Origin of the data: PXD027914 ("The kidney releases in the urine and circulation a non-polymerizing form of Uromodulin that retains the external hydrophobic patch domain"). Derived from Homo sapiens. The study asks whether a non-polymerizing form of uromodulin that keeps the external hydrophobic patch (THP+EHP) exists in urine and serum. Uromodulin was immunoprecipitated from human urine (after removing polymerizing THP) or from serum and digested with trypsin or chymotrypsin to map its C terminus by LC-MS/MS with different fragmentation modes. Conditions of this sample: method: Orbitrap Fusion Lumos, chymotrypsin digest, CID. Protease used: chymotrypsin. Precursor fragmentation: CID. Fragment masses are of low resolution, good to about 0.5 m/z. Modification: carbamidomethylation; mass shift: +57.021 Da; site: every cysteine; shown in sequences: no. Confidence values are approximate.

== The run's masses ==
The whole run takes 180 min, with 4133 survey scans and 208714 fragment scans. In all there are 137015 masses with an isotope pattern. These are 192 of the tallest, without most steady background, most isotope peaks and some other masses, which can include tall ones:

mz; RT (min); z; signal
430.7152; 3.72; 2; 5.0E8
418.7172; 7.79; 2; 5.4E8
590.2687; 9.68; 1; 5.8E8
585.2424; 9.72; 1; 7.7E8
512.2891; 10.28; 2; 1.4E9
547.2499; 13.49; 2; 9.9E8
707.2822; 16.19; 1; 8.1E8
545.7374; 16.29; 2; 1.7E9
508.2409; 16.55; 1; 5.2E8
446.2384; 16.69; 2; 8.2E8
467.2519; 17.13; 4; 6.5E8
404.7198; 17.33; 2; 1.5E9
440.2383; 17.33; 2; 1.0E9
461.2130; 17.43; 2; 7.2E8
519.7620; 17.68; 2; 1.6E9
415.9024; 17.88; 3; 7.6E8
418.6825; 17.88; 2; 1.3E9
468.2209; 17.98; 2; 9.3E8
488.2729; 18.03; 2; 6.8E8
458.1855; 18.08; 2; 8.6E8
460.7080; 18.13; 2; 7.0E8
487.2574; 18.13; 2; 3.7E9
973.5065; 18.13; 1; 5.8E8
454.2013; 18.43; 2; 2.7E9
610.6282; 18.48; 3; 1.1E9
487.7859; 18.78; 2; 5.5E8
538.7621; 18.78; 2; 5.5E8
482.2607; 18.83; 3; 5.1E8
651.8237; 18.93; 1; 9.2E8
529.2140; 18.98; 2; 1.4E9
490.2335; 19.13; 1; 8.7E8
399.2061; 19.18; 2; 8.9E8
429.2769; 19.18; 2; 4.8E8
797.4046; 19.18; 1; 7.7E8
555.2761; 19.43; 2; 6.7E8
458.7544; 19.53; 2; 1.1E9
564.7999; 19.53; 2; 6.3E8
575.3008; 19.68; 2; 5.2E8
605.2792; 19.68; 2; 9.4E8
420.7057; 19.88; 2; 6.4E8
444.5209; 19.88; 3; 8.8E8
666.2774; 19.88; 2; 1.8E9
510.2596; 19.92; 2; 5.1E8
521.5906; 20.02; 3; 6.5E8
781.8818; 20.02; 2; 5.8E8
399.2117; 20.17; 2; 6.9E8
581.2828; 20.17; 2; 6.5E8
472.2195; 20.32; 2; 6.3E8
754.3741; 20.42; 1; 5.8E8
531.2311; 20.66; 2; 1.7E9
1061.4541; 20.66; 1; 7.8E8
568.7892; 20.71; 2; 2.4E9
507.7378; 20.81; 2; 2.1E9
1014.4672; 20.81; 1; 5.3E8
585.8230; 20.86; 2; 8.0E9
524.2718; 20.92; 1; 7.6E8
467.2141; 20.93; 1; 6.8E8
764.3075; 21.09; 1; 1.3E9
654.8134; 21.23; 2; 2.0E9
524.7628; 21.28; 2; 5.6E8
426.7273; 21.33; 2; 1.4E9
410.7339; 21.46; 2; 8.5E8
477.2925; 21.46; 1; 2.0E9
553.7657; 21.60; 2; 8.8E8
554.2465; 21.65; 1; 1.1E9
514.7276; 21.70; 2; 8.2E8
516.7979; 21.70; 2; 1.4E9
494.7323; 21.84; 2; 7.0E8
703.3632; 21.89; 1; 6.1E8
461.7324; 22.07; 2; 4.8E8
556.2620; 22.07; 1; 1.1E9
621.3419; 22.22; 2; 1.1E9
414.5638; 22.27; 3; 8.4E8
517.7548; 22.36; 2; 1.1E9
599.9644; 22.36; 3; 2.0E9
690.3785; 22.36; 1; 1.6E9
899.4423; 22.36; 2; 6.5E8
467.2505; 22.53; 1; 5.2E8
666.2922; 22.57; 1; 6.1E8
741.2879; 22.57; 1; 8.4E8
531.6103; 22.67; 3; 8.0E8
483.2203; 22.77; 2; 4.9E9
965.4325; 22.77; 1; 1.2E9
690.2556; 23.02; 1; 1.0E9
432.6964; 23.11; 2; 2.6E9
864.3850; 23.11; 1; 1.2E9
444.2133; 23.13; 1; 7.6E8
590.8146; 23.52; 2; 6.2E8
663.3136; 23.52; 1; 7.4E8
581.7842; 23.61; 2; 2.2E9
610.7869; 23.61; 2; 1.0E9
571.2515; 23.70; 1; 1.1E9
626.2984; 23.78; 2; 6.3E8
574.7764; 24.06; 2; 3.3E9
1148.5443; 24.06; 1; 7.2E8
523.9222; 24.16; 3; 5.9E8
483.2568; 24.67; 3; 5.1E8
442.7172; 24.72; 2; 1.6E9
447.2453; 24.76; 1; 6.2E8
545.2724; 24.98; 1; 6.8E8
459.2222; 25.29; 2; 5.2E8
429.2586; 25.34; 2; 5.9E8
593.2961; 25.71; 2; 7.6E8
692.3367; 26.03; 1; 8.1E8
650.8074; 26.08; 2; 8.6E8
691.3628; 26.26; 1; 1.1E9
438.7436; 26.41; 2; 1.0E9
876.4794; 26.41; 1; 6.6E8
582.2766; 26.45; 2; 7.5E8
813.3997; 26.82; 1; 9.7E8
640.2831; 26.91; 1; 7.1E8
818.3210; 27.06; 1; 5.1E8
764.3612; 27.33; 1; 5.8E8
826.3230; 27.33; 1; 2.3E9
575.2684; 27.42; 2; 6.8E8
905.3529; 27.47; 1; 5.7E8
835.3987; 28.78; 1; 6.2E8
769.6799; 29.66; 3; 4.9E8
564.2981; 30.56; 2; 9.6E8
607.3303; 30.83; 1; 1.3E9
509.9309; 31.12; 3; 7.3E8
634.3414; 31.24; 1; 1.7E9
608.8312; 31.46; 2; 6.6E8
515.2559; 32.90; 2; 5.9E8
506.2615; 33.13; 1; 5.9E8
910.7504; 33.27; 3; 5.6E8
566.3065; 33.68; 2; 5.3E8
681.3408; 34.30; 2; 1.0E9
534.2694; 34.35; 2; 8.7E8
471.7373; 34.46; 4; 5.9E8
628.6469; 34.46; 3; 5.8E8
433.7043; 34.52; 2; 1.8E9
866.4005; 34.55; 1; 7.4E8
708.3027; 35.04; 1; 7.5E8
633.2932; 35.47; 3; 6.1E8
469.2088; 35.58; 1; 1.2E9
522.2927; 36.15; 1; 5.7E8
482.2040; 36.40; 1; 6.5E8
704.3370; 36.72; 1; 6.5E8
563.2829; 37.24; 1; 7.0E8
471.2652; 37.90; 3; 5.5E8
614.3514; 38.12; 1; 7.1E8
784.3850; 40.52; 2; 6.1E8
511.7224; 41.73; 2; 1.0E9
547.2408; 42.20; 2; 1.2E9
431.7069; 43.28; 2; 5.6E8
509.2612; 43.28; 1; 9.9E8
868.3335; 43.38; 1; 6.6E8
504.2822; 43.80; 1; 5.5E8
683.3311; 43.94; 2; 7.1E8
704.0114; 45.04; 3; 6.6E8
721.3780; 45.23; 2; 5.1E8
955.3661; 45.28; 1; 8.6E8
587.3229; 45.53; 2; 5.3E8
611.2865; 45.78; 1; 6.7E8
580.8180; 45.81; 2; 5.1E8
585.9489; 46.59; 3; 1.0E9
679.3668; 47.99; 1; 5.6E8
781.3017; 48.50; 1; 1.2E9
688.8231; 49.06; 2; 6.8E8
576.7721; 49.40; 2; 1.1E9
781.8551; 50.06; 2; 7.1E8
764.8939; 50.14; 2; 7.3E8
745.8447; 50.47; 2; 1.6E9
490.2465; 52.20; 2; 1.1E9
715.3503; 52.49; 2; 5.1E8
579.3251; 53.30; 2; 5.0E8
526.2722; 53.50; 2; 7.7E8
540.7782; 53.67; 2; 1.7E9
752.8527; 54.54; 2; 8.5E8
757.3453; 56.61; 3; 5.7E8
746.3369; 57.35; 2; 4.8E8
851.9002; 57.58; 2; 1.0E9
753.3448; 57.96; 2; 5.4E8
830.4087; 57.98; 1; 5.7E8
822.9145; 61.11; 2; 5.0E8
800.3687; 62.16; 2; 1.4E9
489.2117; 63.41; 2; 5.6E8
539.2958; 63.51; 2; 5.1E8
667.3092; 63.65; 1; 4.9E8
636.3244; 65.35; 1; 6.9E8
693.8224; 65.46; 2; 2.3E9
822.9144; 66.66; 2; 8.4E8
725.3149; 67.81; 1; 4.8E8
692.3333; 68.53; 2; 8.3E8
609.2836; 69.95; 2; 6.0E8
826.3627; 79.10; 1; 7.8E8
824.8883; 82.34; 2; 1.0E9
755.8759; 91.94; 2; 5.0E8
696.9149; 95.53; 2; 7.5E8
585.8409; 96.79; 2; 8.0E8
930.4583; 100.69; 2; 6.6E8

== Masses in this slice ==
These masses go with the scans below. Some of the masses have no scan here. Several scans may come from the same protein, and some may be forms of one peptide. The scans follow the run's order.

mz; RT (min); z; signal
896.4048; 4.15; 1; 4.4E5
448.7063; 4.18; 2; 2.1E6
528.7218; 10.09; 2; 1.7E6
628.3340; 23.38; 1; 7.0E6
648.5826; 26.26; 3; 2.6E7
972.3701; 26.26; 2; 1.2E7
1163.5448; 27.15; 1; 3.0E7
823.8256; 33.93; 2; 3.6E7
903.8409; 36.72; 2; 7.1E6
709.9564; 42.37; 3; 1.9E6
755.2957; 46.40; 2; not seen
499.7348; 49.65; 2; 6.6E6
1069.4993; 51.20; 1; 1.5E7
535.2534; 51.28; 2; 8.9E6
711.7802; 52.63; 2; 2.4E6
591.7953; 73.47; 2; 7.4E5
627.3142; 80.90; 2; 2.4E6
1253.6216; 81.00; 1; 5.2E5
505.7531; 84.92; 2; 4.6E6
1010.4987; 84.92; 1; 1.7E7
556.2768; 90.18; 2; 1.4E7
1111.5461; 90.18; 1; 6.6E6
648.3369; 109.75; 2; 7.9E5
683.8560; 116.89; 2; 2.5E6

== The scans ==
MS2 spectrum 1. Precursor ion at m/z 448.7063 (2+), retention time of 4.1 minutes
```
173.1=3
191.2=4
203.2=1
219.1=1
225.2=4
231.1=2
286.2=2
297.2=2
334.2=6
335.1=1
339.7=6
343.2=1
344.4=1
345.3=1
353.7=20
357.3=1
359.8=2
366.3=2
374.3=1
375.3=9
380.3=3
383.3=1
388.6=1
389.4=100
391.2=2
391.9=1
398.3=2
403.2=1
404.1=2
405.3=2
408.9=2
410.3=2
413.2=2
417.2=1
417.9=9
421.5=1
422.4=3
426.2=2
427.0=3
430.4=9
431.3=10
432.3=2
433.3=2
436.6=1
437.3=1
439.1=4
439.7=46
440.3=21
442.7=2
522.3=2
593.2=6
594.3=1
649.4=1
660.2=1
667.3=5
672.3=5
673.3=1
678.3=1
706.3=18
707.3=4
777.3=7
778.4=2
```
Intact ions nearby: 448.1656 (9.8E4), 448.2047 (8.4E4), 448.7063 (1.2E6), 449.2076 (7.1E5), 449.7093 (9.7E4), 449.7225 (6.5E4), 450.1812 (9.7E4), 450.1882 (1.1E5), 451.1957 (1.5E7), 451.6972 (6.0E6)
Marked peaks:
y2 +AT: 191.2
y4 +AL: 375.3
y6 +CH: 672.3
y7²⁺ +H: 405.3
b2 +SH: 225.2
b4 +CH: 522.3
b5 +A: 593.2
b6 +L: 706.3
b6²⁺: 353.7
b7 +A: 777.3
b7²⁺: 389.4
y2-H2O: 173.1
prec-H2O²⁺: 439.7
b5 iso1: 594.3
y6 iso1: 673.3
b6 iso1: 707.3
b7 iso1: 778.4
Suggested sequence: SHCHALAT, probability 99%

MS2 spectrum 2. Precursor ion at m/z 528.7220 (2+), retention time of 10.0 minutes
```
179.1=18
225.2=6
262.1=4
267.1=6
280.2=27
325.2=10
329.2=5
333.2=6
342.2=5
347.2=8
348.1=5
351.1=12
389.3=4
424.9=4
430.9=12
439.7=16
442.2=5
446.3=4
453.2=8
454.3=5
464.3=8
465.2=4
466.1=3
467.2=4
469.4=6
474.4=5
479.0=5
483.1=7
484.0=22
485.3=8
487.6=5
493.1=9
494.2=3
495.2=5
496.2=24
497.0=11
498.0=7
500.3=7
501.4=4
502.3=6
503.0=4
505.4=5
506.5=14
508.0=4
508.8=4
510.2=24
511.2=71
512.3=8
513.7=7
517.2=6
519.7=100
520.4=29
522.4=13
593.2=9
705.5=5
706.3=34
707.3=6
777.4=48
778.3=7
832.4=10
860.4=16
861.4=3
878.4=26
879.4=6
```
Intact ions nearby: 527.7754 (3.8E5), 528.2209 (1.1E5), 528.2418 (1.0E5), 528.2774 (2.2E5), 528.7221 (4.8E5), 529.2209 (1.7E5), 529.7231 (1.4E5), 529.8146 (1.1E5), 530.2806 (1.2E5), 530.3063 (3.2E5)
Compared with scan 1, this peptide measures about 160.03 Da heavier. Recurring here: scan 1's b2, b5, b6 and b7. Shifted by that mass, divided by the ion's charge: that scan's y2 to 351.1 (y3 here), y6 to 832.4 (y7 here), y7²⁺ to 485.3 (y8²⁺ here).
Marked peaks:
y1 +C: 179.1
y2 +T: 280.2
y3 +A: 351.1
y4 +L: 464.3
y7 +CHA: 832.4
y8²⁺ +H: 485.3
b2 +SH: 225.2
b5 +CHA: 593.2
b6 +L: 706.3
b7 +A: 777.4
b8 +T: 878.4
b8²⁺: 439.7
y2-H2O: 262.1
y3-H2O: 333.2
y4-H2O: 446.3
y5-H2O: 517.2
b8-H2O: 860.4
prec-H2O²⁺: 519.7
b6 iso1: 707.3
b7 iso1: 778.3
b8-H2O iso1: 861.4
b8 iso1: 879.4
Suggested sequence: SHCHALATC, probability 99%

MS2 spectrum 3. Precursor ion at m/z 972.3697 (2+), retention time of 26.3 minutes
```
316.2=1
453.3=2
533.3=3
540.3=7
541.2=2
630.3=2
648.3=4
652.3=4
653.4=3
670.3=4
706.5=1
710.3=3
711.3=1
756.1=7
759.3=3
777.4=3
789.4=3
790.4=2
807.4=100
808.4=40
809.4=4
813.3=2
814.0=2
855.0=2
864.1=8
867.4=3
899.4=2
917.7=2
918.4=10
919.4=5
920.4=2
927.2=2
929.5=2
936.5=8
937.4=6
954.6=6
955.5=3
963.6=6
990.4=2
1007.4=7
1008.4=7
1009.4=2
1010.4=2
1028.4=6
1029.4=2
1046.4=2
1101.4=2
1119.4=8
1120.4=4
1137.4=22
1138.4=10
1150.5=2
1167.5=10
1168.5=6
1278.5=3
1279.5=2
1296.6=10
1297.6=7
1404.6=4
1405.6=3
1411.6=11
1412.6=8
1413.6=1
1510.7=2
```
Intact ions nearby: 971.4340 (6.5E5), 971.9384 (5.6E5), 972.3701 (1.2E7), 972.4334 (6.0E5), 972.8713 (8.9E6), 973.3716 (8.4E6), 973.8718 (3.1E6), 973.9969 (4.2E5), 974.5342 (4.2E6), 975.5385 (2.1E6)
Marked peaks:
y2 +CH: 316.2
y3 +H: 453.3
y4 +S: 540.3
y5 +L: 653.4
y6 +G: 710.3
y7 +P: 807.4
y8 +E: 936.5
y9 +A: 1007.4
y10 +C: 1167.5
y11 +E: 1296.6
y12 +D: 1411.6
y13²⁺ +V: 756.1
y15²⁺ +TD: 864.1
b5: 533.3
b6 +D: 648.3
b7 +E: 777.4
b8 +C: 937.4
b9 +A: 1008.4
b10 +E: 1137.4
b13 +PGL: 1404.6
y7-H2O: 789.4
y8-H2O: 918.4
y11-H2O: 1278.5
b6-H2O: 630.3
b7-H2O: 759.3
b9-H2O: 990.4
b10-H2O: 1119.4
prec-H2O²⁺: 963.6
y4 iso1: 541.2
y6 iso1: 711.3
y7-H2O iso1: 790.4
y7 iso1: 808.4
b9 iso1: 1009.4
b10-H2O iso1: 1120.4
b10 iso1: 1138.4
y10 iso1: 1168.5
y11-H2O iso1: 1279.5
y11 iso1: 1297.6
b13 iso1: 1405.6
y12 iso1: 1412.6
Suggested sequence: GCTDVDECAEPGLSHCH, probability 99%

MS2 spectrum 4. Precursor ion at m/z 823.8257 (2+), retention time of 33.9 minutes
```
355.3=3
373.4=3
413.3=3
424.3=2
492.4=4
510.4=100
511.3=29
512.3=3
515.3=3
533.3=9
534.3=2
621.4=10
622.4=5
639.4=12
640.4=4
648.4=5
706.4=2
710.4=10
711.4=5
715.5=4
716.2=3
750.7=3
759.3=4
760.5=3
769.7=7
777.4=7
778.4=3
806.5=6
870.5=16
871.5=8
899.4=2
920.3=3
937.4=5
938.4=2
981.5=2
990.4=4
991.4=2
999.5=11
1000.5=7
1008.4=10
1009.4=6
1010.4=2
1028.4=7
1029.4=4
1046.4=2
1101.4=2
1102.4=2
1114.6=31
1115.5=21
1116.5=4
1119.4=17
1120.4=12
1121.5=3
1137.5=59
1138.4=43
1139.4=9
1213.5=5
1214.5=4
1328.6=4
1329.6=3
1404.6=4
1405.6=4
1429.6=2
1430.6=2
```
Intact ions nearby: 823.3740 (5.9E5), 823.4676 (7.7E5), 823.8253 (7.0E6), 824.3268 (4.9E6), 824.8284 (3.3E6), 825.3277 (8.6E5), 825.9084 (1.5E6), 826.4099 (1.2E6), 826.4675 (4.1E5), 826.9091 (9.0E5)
Compared with scan 3, the neutral mass is about 297.09 Da lighter. Shared peaks include scan 3's b5, b6, b7, b8, b9, b10 and b13. Shifted by that mass: that scan's y6 to 413.3 (y4 here), y7 to 510.4 (y5 here), y8 to 639.4 (y6 here), y9 to 710.4 (y7 here), y10 to 870.5 (y8 here).
Marked peaks:
y4: 413.3
y5 +P: 510.4
y6 +E: 639.4
y7 +A: 710.4
y8 +C: 870.5
y9 +E: 999.5
y10 +D: 1114.6
y11 +V: 1213.5
y12 +D: 1328.6
y13 +T: 1429.6
y13²⁺: 715.5
b5: 533.3
b6 +D: 648.4
b7 +E: 777.4
b8 +C: 937.4
b9 +A: 1008.4
b10 +E: 1137.5
b13 +PGL: 1404.6
y5-H2O: 492.4
y6-H2O: 621.4
y9-H2O: 981.5
b5-H2O: 515.3
b7-H2O: 759.3
b9-H2O: 990.4
b10-H2O: 1119.4
y5 iso1: 511.3
b5 iso1: 534.3
y6-H2O iso1: 622.4
y6 iso1: 640.4
y7 iso1: 711.4
b7 iso1: 778.4
y8 iso1: 871.5
b8 iso1: 938.4
b9-H2O iso1: 991.4
y9 iso1: 1000.5
b9 iso1: 1009.4
y10 iso1: 1115.5
b10-H2O iso1: 1120.4
b10 iso1: 1138.4
y11 iso1: 1214.5
y12 iso1: 1329.6
b13 iso1: 1405.6
y13 iso1: 1430.6
Suggested sequence: GCTDVDECAEPGLSH, probability 99%

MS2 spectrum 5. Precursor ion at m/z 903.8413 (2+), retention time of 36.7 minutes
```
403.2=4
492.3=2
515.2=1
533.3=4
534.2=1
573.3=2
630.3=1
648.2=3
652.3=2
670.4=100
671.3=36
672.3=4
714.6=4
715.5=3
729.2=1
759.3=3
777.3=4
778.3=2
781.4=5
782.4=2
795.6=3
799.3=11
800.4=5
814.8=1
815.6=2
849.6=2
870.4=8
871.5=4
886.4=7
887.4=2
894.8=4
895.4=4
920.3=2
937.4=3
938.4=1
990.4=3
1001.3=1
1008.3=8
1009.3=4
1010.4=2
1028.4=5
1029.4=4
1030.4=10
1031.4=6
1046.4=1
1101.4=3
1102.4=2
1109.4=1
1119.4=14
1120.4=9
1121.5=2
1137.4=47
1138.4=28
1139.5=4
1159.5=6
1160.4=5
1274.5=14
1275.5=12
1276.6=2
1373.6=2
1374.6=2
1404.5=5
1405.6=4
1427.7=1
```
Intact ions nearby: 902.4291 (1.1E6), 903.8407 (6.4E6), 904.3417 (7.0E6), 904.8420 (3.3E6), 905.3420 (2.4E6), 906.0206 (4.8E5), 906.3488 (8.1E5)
Compared with scan 3, this peptide measures about 137.06 Da lighter. Shared peaks include that scan's b5, b6, b7, b8, b9, b10 and b13. Shifted by that mass: that scan's y4 to 403.2 (y3 here), y6 to 573.3 (y5 here), y7 to 670.4 (y6 here), y8 to 799.3 (y7 here), y9 to 870.4 (y8 here).
Marked peaks:
y3 +SHC: 403.2
y5 +GL: 573.3
y6 +P: 670.4
y7 +E: 799.3
y8 +A: 870.4
y9 +C: 1030.4
y10 +E: 1159.5
y11 +D: 1274.5
y12 +V: 1373.6
b5: 533.3
b6 +D: 648.2
b7 +E: 777.3
b8 +C: 937.4
b9 +A: 1008.3
b10 +E: 1137.4
b13 +PGL: 1404.5
y6-H2O: 652.3
y7-H2O: 781.4
b5-H2O: 515.2
b6-H2O: 630.3
b7-H2O: 759.3
b9-H2O: 990.4
b10-H2O: 1119.4
prec-H2O²⁺: 894.8
b5 iso1: 534.2
y6 iso1: 671.3
b7 iso1: 778.3
y7-H2O iso1: 782.4
y7 iso1: 800.4
y8 iso1: 871.5
b8 iso1: 938.4
b9 iso1: 1009.3
y9 iso1: 1031.4
b10-H2O iso1: 1120.4
b10 iso1: 1138.4
y10 iso1: 1160.4
y11 iso1: 1275.5
y12 iso1: 1374.6
b13 iso1: 1405.6
Suggested sequence: GCTDVDECAEPGLSHC, probability 99%

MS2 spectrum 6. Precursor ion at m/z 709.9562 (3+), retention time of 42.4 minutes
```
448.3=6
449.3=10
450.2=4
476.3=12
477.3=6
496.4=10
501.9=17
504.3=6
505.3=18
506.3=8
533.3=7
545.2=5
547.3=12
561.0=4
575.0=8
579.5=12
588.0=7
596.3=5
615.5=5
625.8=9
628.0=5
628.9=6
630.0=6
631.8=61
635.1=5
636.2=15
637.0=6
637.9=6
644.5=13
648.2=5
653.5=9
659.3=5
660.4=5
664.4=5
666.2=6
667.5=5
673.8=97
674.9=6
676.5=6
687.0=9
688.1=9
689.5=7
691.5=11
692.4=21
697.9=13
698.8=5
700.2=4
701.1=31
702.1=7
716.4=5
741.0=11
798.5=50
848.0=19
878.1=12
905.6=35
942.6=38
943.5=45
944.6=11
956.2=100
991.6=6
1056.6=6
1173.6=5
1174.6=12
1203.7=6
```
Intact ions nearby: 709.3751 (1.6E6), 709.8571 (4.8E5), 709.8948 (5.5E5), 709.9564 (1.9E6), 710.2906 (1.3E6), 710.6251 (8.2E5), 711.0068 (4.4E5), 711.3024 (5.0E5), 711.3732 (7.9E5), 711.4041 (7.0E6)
Relative to scan 3, this peptide measures about 184.12 Da heavier. Recurring here: that scan's b5 and b6. Shifted by that mass, divided by the ion's charge: scan 3's y7 to 991.6 (y9 here), y13²⁺ to 848.0 (y15²⁺ here), y15²⁺ to 956.2 (y17²⁺ here).
Marked peaks:
y9: 991.6
y9²⁺: 496.4
y11²⁺ +AE: 596.3
y12²⁺ +C: 676.5
y13²⁺ +E: 741.0
y14²⁺ +D: 798.5
y15²⁺ +V: 848.0
y16²⁺ +D: 905.6
y17²⁺ +T: 956.2
b5: 533.3
b6 +D: 648.2
Suggested sequence: GCTDVDECAEPGLSHCHAL, probability 99%

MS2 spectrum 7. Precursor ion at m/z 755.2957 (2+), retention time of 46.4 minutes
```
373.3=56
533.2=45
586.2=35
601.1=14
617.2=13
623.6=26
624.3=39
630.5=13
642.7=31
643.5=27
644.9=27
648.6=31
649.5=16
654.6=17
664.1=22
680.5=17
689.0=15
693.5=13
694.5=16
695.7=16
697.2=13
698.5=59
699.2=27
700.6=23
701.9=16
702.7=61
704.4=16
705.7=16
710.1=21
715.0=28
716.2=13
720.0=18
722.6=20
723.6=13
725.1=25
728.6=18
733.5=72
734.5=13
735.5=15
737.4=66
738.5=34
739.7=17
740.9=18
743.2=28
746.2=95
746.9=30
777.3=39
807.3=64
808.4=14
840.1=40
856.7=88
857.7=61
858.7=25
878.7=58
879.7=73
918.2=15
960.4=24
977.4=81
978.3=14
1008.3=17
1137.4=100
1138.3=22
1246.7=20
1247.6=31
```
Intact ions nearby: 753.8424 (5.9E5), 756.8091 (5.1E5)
Compared with scan 4, this peptide measures about 137.06 Da lighter. Shared peaks include that scan's b5, b7, b9 and b10. Shifted by that mass: that scan's y5 to 373.3 (y4 here), y8 to 733.5 (y7 here), y10 to 977.4 (y9 here).
Marked peaks:
y4: 373.3
y7 +CAE: 733.5
y9 +DE: 977.4
b5: 533.2
b7 +DE: 777.3
b9 +CA: 1008.3
b10 +E: 1137.4
prec-H2O²⁺: 746.2
y7 iso1: 734.5
y9 iso1: 978.3
b10 iso1: 1138.3
Suggested sequence: GCTDVDECAEPGLS, probability 90%

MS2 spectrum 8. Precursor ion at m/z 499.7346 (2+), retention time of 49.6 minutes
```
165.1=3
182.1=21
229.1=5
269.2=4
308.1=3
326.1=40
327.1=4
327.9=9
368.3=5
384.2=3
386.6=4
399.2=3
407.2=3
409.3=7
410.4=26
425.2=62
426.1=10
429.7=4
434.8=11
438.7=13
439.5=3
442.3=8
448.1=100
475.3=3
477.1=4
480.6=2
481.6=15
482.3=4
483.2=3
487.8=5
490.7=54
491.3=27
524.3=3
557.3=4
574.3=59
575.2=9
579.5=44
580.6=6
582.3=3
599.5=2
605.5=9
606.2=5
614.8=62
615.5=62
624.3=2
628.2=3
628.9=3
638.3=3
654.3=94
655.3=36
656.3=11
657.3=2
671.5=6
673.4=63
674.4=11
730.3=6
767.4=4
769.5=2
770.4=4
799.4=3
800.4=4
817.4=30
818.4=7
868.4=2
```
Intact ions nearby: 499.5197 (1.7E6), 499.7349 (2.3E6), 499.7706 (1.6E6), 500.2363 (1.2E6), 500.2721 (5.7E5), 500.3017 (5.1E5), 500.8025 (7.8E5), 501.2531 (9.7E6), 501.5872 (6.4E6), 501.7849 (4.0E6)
Marked peaks:
y1 +Y: 182.1
y2 +S: 269.2
y3 +G: 326.1
y4 +V: 425.2
y5 +V: 524.3
y6 +N: 638.3
b4: 475.3
b5 +V: 574.3
b6 +V: 673.4
b7 +G: 730.3
b8 +S: 817.4
y3-H2O: 308.1
y4-H2O: 407.2
b5-NH3: 557.3
b8-H2O: 799.4
b8-NH3: 800.4
prec-H2O²⁺: 490.7
y4 iso1: 426.1
b5 iso1: 575.2
b6 iso1: 674.4
b8 iso1: 818.4
Suggested sequence: TCVNVVGSY, probability 99%

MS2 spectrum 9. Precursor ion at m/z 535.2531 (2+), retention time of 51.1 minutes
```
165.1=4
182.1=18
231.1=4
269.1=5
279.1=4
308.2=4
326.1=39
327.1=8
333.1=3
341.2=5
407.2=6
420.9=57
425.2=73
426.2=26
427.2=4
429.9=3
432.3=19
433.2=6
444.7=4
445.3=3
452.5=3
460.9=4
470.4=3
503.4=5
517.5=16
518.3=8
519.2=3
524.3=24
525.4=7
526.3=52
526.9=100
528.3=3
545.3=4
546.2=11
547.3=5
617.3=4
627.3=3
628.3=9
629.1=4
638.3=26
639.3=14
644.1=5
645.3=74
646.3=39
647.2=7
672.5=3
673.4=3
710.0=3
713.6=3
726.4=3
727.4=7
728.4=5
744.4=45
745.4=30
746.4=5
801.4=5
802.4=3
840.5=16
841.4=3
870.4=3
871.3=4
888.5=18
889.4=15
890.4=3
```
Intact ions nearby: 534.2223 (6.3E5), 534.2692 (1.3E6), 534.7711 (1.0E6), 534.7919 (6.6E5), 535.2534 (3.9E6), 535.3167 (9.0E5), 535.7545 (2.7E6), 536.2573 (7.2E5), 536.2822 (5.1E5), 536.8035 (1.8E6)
Against scan 8, the neutral mass is about 71.04 Da heavier. Recurring here: scan 8's y1, y2, y3, y4, y5 and y6. Moved by the same mass: that scan's b4 to 546.2 (b5 here), b5 to 645.3 (b6 here), b6 to 744.4 (b7 here), b7 to 801.4 (b8 here), b8 to 888.5 (b9 here).
Marked peaks:
y1 +Y: 182.1
y2 +S: 269.1
y3 +G: 326.1
y4 +V: 425.2
y5 +V: 524.3
y6 +N: 638.3
b3 +ATC: 333.1
b4 +V: 432.3
b5 +N: 546.2
b6 +V: 645.3
b7 +V: 744.4
b8 +G: 801.4
b9 +S: 888.5
y3-H2O: 308.2
y4-H2O: 407.2
b5-H2O: 528.3
b6-H2O: 627.3
b6-NH3: 628.3
b7-H2O: 726.4
b7-NH3: 727.4
b9-H2O: 870.4
b9-NH3: 871.3
a5: 518.3
a6: 617.3
prec-H2O²⁺: 526.3
y4 iso1: 426.2
b4 iso1: 433.2
y5 iso1: 525.4
b5 iso1: 547.3
b6-NH3 iso1: 629.1
y6 iso1: 639.3
b6 iso1: 646.3
Suggested sequence: ATCVNVVGSY, probability 99%

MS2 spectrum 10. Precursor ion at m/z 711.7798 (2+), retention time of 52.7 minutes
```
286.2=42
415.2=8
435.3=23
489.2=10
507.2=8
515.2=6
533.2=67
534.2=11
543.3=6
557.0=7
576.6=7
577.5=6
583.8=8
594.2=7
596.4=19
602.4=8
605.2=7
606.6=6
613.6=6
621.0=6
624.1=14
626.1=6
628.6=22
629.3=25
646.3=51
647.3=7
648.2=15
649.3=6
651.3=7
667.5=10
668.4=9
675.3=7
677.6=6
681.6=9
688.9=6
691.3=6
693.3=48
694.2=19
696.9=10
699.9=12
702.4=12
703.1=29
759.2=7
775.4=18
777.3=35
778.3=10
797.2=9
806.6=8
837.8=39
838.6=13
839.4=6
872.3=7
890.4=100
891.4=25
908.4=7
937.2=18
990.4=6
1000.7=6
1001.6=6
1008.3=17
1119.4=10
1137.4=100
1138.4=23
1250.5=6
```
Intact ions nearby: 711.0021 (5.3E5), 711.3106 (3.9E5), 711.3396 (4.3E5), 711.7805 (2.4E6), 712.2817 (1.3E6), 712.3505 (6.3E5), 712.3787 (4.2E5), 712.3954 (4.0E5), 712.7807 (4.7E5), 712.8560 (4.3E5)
Relative to scan 7, the neutral mass is about 87.03 Da lighter. Recurring here: that scan's b5, b7, b9 and b10. Moved by the same mass: that scan's y4 to 286.2 (y3 here), y7 to 646.3 (y6 here), y9 to 890.4 (y8 here).
Marked peaks:
y3 +PGL: 286.2
y4 +E: 415.2
y6 +CA: 646.3
y7 +E: 775.4
y8 +D: 890.4
b5: 533.2
b6 +D: 648.2
b7 +E: 777.3
b8 +C: 937.2
b9 +A: 1008.3
b10 +E: 1137.4
y8-H2O: 872.3
b5-H2O: 515.2
b7-H2O: 759.2
b9-H2O: 990.4
b10-H2O: 1119.4
prec-H2O²⁺: 703.1
b5 iso1: 534.2
y6 iso1: 647.3
b6 iso1: 649.3
b7 iso1: 778.3
y8 iso1: 891.4
b10 iso1: 1138.4
Suggested sequence: GCTDVDECAEPGL, probability 99%

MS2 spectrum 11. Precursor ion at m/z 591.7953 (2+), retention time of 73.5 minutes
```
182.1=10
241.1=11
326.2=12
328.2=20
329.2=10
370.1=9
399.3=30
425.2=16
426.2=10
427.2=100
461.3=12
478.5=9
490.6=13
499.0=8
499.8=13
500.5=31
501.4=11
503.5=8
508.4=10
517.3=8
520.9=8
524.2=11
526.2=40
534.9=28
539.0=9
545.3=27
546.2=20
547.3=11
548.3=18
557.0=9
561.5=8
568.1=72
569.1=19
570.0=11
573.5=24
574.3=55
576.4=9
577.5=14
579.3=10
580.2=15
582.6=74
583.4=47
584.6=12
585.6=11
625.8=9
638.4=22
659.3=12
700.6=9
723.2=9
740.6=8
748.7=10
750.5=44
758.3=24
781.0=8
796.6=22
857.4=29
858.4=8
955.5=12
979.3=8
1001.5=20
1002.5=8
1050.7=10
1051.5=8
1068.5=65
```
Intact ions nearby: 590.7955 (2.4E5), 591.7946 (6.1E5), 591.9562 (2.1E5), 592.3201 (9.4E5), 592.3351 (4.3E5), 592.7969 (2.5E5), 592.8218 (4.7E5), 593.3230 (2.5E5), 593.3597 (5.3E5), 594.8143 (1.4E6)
Against scan 9, this peptide measures about 113.08 Da heavier. The peaks in common include scan 9's y1, y3, y4, y5 and y6. Moved by the same mass: that scan's b4 to 545.3 (b5 here), b5 to 659.3 (b6 here), b6 to 758.3 (b7 here), b7 to 857.4 (b8 here), b9 to 1001.5 (b10 here).
Marked peaks:
y1 +Y: 182.1
y3 +GS: 326.2
y4 +V: 425.2
y5 +V: 524.2
y6 +N: 638.4
b5: 545.3
b6 +N: 659.3
b7 +V: 758.3
b8 +V: 857.4
b10 +GS: 1001.5
prec-H2O²⁺: 582.6
b8 iso1: 858.4
b10 iso1: 1002.5
Suggested sequence: LATCVNVVGSY, probability 99%

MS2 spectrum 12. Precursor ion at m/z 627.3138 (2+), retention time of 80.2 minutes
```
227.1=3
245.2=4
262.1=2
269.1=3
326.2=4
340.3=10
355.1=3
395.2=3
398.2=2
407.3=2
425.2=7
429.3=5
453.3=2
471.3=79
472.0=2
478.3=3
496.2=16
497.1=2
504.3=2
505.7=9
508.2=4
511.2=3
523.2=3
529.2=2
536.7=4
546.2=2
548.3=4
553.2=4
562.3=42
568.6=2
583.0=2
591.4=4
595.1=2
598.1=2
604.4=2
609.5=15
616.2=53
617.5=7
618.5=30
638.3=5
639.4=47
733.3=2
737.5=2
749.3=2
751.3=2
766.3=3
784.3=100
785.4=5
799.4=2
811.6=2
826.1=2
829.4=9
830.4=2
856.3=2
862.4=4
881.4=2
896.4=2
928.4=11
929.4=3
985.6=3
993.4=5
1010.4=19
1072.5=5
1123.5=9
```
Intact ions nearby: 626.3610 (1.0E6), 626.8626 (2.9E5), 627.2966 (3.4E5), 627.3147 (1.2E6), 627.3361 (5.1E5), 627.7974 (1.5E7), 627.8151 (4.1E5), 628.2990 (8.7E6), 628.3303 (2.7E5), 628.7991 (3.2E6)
Compared with scan 11, this peptide measures about 71.04 Da heavier. The peaks in common include that scan's y3, y4 and y6. Shifted by that mass: that scan's b5 to 616.2 (b6 here), b7 to 829.4 (b8 here), b8 to 928.4 (b9 here), b10 to 1072.5 (b11 here).
Marked peaks:
y2 +SY: 269.1
y3 +G: 326.2
y4 +V: 425.2
y6 +NV: 638.3
b6: 616.2
b8 +NV: 829.4
b9 +V: 928.4
b10 +G: 985.6
b11 +S: 1072.5
prec-H2O²⁺: 618.5
b8 iso1: 830.4
b9 iso1: 929.4
Suggested sequence: ALATCVNVVGSY, probability 99%

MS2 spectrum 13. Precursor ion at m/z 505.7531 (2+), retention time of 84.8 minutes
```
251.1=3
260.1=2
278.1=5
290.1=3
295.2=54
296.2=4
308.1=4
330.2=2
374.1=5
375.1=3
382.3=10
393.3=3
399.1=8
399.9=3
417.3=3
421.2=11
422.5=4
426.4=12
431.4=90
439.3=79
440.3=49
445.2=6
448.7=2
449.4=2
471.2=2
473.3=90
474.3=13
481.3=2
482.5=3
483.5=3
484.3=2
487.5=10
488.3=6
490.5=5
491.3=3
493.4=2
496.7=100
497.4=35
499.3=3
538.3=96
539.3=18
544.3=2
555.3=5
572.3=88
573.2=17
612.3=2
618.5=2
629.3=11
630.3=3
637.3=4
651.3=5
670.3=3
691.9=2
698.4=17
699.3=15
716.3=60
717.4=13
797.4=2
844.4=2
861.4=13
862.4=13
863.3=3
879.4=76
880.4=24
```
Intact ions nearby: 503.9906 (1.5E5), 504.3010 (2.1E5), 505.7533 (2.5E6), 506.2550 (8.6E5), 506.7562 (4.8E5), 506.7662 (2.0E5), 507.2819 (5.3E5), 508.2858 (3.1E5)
Marked peaks:
y2 +YL: 295.2
y3 +S: 382.3
y4 +G: 439.3
y5 +V: 538.3
y6 +V: 637.3
b2 +CV: 260.1
b3 +N: 374.1
b4 +V: 473.3
b5 +V: 572.3
b6 +G: 629.3
b7 +S: 716.3
b8 +Y: 879.4
y4-H2O: 421.2
b5-NH3: 555.3
b6-NH3: 612.3
b7-H2O: 698.4
b8-H2O: 861.4
b8-NH3: 862.4
a4: 445.2
a5: 544.3
prec-H2O²⁺: 496.7
b4 iso1: 474.3
y5 iso1: 539.3
b5 iso1: 573.2
b6 iso1: 630.3
b7 iso1: 717.4
b8-NH3 iso1: 863.3
b8 iso1: 880.4
Suggested sequence: CVNVVGSYL, probability 99%

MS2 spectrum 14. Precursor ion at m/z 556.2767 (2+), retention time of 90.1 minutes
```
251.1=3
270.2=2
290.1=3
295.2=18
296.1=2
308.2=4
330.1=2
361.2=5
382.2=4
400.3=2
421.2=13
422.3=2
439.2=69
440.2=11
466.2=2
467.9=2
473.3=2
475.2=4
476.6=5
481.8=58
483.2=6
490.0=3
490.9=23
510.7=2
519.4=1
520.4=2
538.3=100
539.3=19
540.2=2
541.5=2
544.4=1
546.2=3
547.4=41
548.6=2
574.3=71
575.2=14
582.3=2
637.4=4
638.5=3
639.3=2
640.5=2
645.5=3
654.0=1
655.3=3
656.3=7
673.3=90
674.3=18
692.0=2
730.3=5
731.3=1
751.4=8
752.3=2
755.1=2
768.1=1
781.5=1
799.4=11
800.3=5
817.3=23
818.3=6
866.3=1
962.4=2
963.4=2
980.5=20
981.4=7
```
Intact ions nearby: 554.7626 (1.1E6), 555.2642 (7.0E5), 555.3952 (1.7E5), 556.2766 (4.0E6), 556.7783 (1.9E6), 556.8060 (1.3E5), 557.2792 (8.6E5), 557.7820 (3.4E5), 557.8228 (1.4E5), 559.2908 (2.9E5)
Compared with scan 13, this peptide measures about 101.05 Da heavier. The peaks in common include that scan's y2, y3, y4, y5 and y6. Shifted by that mass: scan 13's b2 to 361.2 (b3 here), b3 to 475.2 (b4 here), b4 to 574.3 (b5 here), b5 to 673.3 (b6 here), b6 to 730.3 (b7 here).
Marked peaks:
y2 +YL: 295.2
y3 +S: 382.2
y4 +G: 439.2
y5 +V: 538.3
y6 +V: 637.4
y7 +N: 751.4
b3 +TCV: 361.2
b4 +N: 475.2
b5 +V: 574.3
b6 +V: 673.3
b7 +G: 730.3
b8 +S: 817.3
b9 +Y: 980.5
y4-H2O: 421.2
b6-H2O: 655.3
b6-NH3: 656.3
b8-H2O: 799.4
a5: 546.2
prec-H2O²⁺: 547.4
y4-H2O iso1: 422.3
y4 iso1: 440.2
y5 iso1: 539.3
b5 iso1: 575.2
b6 iso1: 674.3
b7 iso1: 731.3
y7 iso1: 752.3
b8 iso1: 818.3
b9 iso1: 981.4
Suggested sequence: TCVNVVGSYL, probability 99%

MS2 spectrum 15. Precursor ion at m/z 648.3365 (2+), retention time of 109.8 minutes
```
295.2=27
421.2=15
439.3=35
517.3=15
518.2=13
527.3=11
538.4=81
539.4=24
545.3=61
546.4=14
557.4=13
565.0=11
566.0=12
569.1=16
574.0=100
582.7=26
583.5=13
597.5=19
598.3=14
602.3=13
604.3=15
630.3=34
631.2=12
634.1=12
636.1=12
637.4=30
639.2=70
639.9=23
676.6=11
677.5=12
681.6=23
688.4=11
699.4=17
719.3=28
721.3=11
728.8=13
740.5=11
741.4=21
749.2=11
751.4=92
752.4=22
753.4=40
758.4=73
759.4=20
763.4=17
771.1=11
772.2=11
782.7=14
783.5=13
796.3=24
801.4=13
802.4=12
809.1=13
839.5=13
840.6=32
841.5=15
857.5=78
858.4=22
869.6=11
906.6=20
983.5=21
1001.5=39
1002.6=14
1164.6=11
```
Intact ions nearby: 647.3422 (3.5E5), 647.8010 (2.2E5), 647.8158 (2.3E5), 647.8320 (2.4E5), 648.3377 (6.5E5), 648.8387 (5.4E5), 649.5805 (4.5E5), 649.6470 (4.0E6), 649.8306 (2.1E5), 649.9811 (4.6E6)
Relative to scan 11, the neutral mass is about 113.08 Da heavier. Recurring here: scan 11's b5, b7, b8 and b10. Moved by the same mass: scan 11's y1 to 295.2 (y2 here), y3 to 439.3 (y4 here), y4 to 538.4 (y5 here), y5 to 637.4 (y6 here), y6 to 751.4 (y7 here).
Marked peaks:
y2 +YL: 295.2
y4 +GS: 439.3
y5 +V: 538.4
y6 +V: 637.4
y7 +N: 751.4
b5: 545.3
b7 +NV: 758.4
b8 +V: 857.5
b10 +GS: 1001.5
b11 +Y: 1164.6
y4-H2O: 421.2
b5-H2O: 527.3
b7-H2O: 740.5
b7-NH3: 741.4
b8-H2O: 839.5
b10-H2O: 983.5
a5: 517.3
prec-H2O²⁺: 639.2
y5 iso1: 539.4
b5 iso1: 546.4
y7 iso1: 752.4
b7 iso1: 759.4
b8 iso1: 858.4
b10 iso1: 1002.6
Suggested sequence: LATCVNVVGSYL, probability 99%

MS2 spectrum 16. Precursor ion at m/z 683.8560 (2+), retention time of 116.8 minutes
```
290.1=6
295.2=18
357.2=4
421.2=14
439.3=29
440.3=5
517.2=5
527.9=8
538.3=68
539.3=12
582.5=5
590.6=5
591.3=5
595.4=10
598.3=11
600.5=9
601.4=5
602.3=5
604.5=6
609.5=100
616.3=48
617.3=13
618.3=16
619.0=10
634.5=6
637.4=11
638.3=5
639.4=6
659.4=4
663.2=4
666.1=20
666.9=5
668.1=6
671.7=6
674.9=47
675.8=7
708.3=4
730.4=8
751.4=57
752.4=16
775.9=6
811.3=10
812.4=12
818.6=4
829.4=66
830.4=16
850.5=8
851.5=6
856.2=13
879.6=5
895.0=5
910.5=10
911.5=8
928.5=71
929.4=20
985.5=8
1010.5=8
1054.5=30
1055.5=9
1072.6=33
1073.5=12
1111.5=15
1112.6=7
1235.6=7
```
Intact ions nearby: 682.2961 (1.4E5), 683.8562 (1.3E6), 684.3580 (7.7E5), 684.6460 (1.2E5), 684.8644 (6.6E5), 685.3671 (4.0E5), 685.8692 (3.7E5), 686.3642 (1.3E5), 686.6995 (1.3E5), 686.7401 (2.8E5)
Against scan 15, the neutral mass is about 71.04 Da heavier. The peaks in common include that scan's y2, y4, y5, y6 and y7. Moved by the same mass: that scan's b5 to 616.3 (b6 here), b7 to 829.4 (b8 here), b8 to 928.5 (b9 here), b10 to 1072.6 (b11 here), b11 to 1235.6 (b12 here).
Marked peaks:
y2 +YL: 295.2
y4 +GS: 439.3
y5 +V: 538.3
y6 +V: 637.4
y7 +N: 751.4
y8 +V: 850.5
y9 +C: 1010.5
y10 +T: 1111.5
b4: 357.2
b5 +C: 517.2
b6 +V: 616.3
b7 +N: 730.4
b8 +V: 829.4
b9 +V: 928.5
b10 +G: 985.5
b11 +S: 1072.6
b12 +Y: 1235.6
y4-H2O: 421.2
b6-H2O: 598.3
b8-H2O: 811.3
b8-NH3: 812.4
b9-H2O: 910.5
b11-H2O: 1054.5
prec-H2O²⁺: 674.9
y4 iso1: 440.3
y5 iso1: 539.3
b6 iso1: 617.3
y6 iso1: 638.3
y7 iso1: 752.4
b8 iso1: 830.4
y8 iso1: 851.5
b9 iso1: 929.4
b11 iso1: 1073.5
y10 iso1: 1112.6
Suggested sequence: ALATCVNVVGSYL, probability 99%

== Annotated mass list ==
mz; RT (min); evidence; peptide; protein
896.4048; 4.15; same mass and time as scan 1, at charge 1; SHCHALAT; UMOD
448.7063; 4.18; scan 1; SHCHALAT; UMOD
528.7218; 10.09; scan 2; SHCHALATC; UMOD
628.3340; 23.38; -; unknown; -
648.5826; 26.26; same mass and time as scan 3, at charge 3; GCTDVDECAEPGLSHCH; UMOD
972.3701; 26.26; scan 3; GCTDVDECAEPGLSHCH; UMOD
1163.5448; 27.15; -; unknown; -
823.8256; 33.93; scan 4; GCTDVDECAEPGLSH; UMOD
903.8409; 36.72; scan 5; GCTDVDECAEPGLSHC; UMOD
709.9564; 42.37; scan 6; GCTDVDECAEPGLSHCHAL; UMOD
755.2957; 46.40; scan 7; GCTDVDECAEPGLS; UMOD
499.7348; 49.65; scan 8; TCVNVVGSY; UMOD
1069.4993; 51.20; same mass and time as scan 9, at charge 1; ATCVNVVGSY; UMOD
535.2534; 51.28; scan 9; ATCVNVVGSY; UMOD
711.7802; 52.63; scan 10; GCTDVDECAEPGL; UMOD
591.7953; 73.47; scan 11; LATCVNVVGSY; UMOD
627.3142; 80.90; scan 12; ALATCVNVVGSY; UMOD
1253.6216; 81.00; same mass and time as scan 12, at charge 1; ALATCVNVVGSY; UMOD
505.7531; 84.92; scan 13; CVNVVGSYL; UMOD
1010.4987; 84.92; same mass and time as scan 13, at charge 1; CVNVVGSYL; UMOD
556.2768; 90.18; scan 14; TCVNVVGSYL; UMOD
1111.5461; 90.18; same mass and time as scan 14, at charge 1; TCVNVVGSYL; UMOD
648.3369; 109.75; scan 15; LATCVNVVGSYL; UMOD
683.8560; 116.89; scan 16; ALATCVNVVGSYL; UMOD

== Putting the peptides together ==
- Scans 1, 2, 3, 4, 5, 6, 7, 8, 9, 10, 11, 12, 13, 14, 15 and 16: 16 peptides of Uromodulin (UMOD, P07911). These scans cover residues 105-134 of its 640 residues.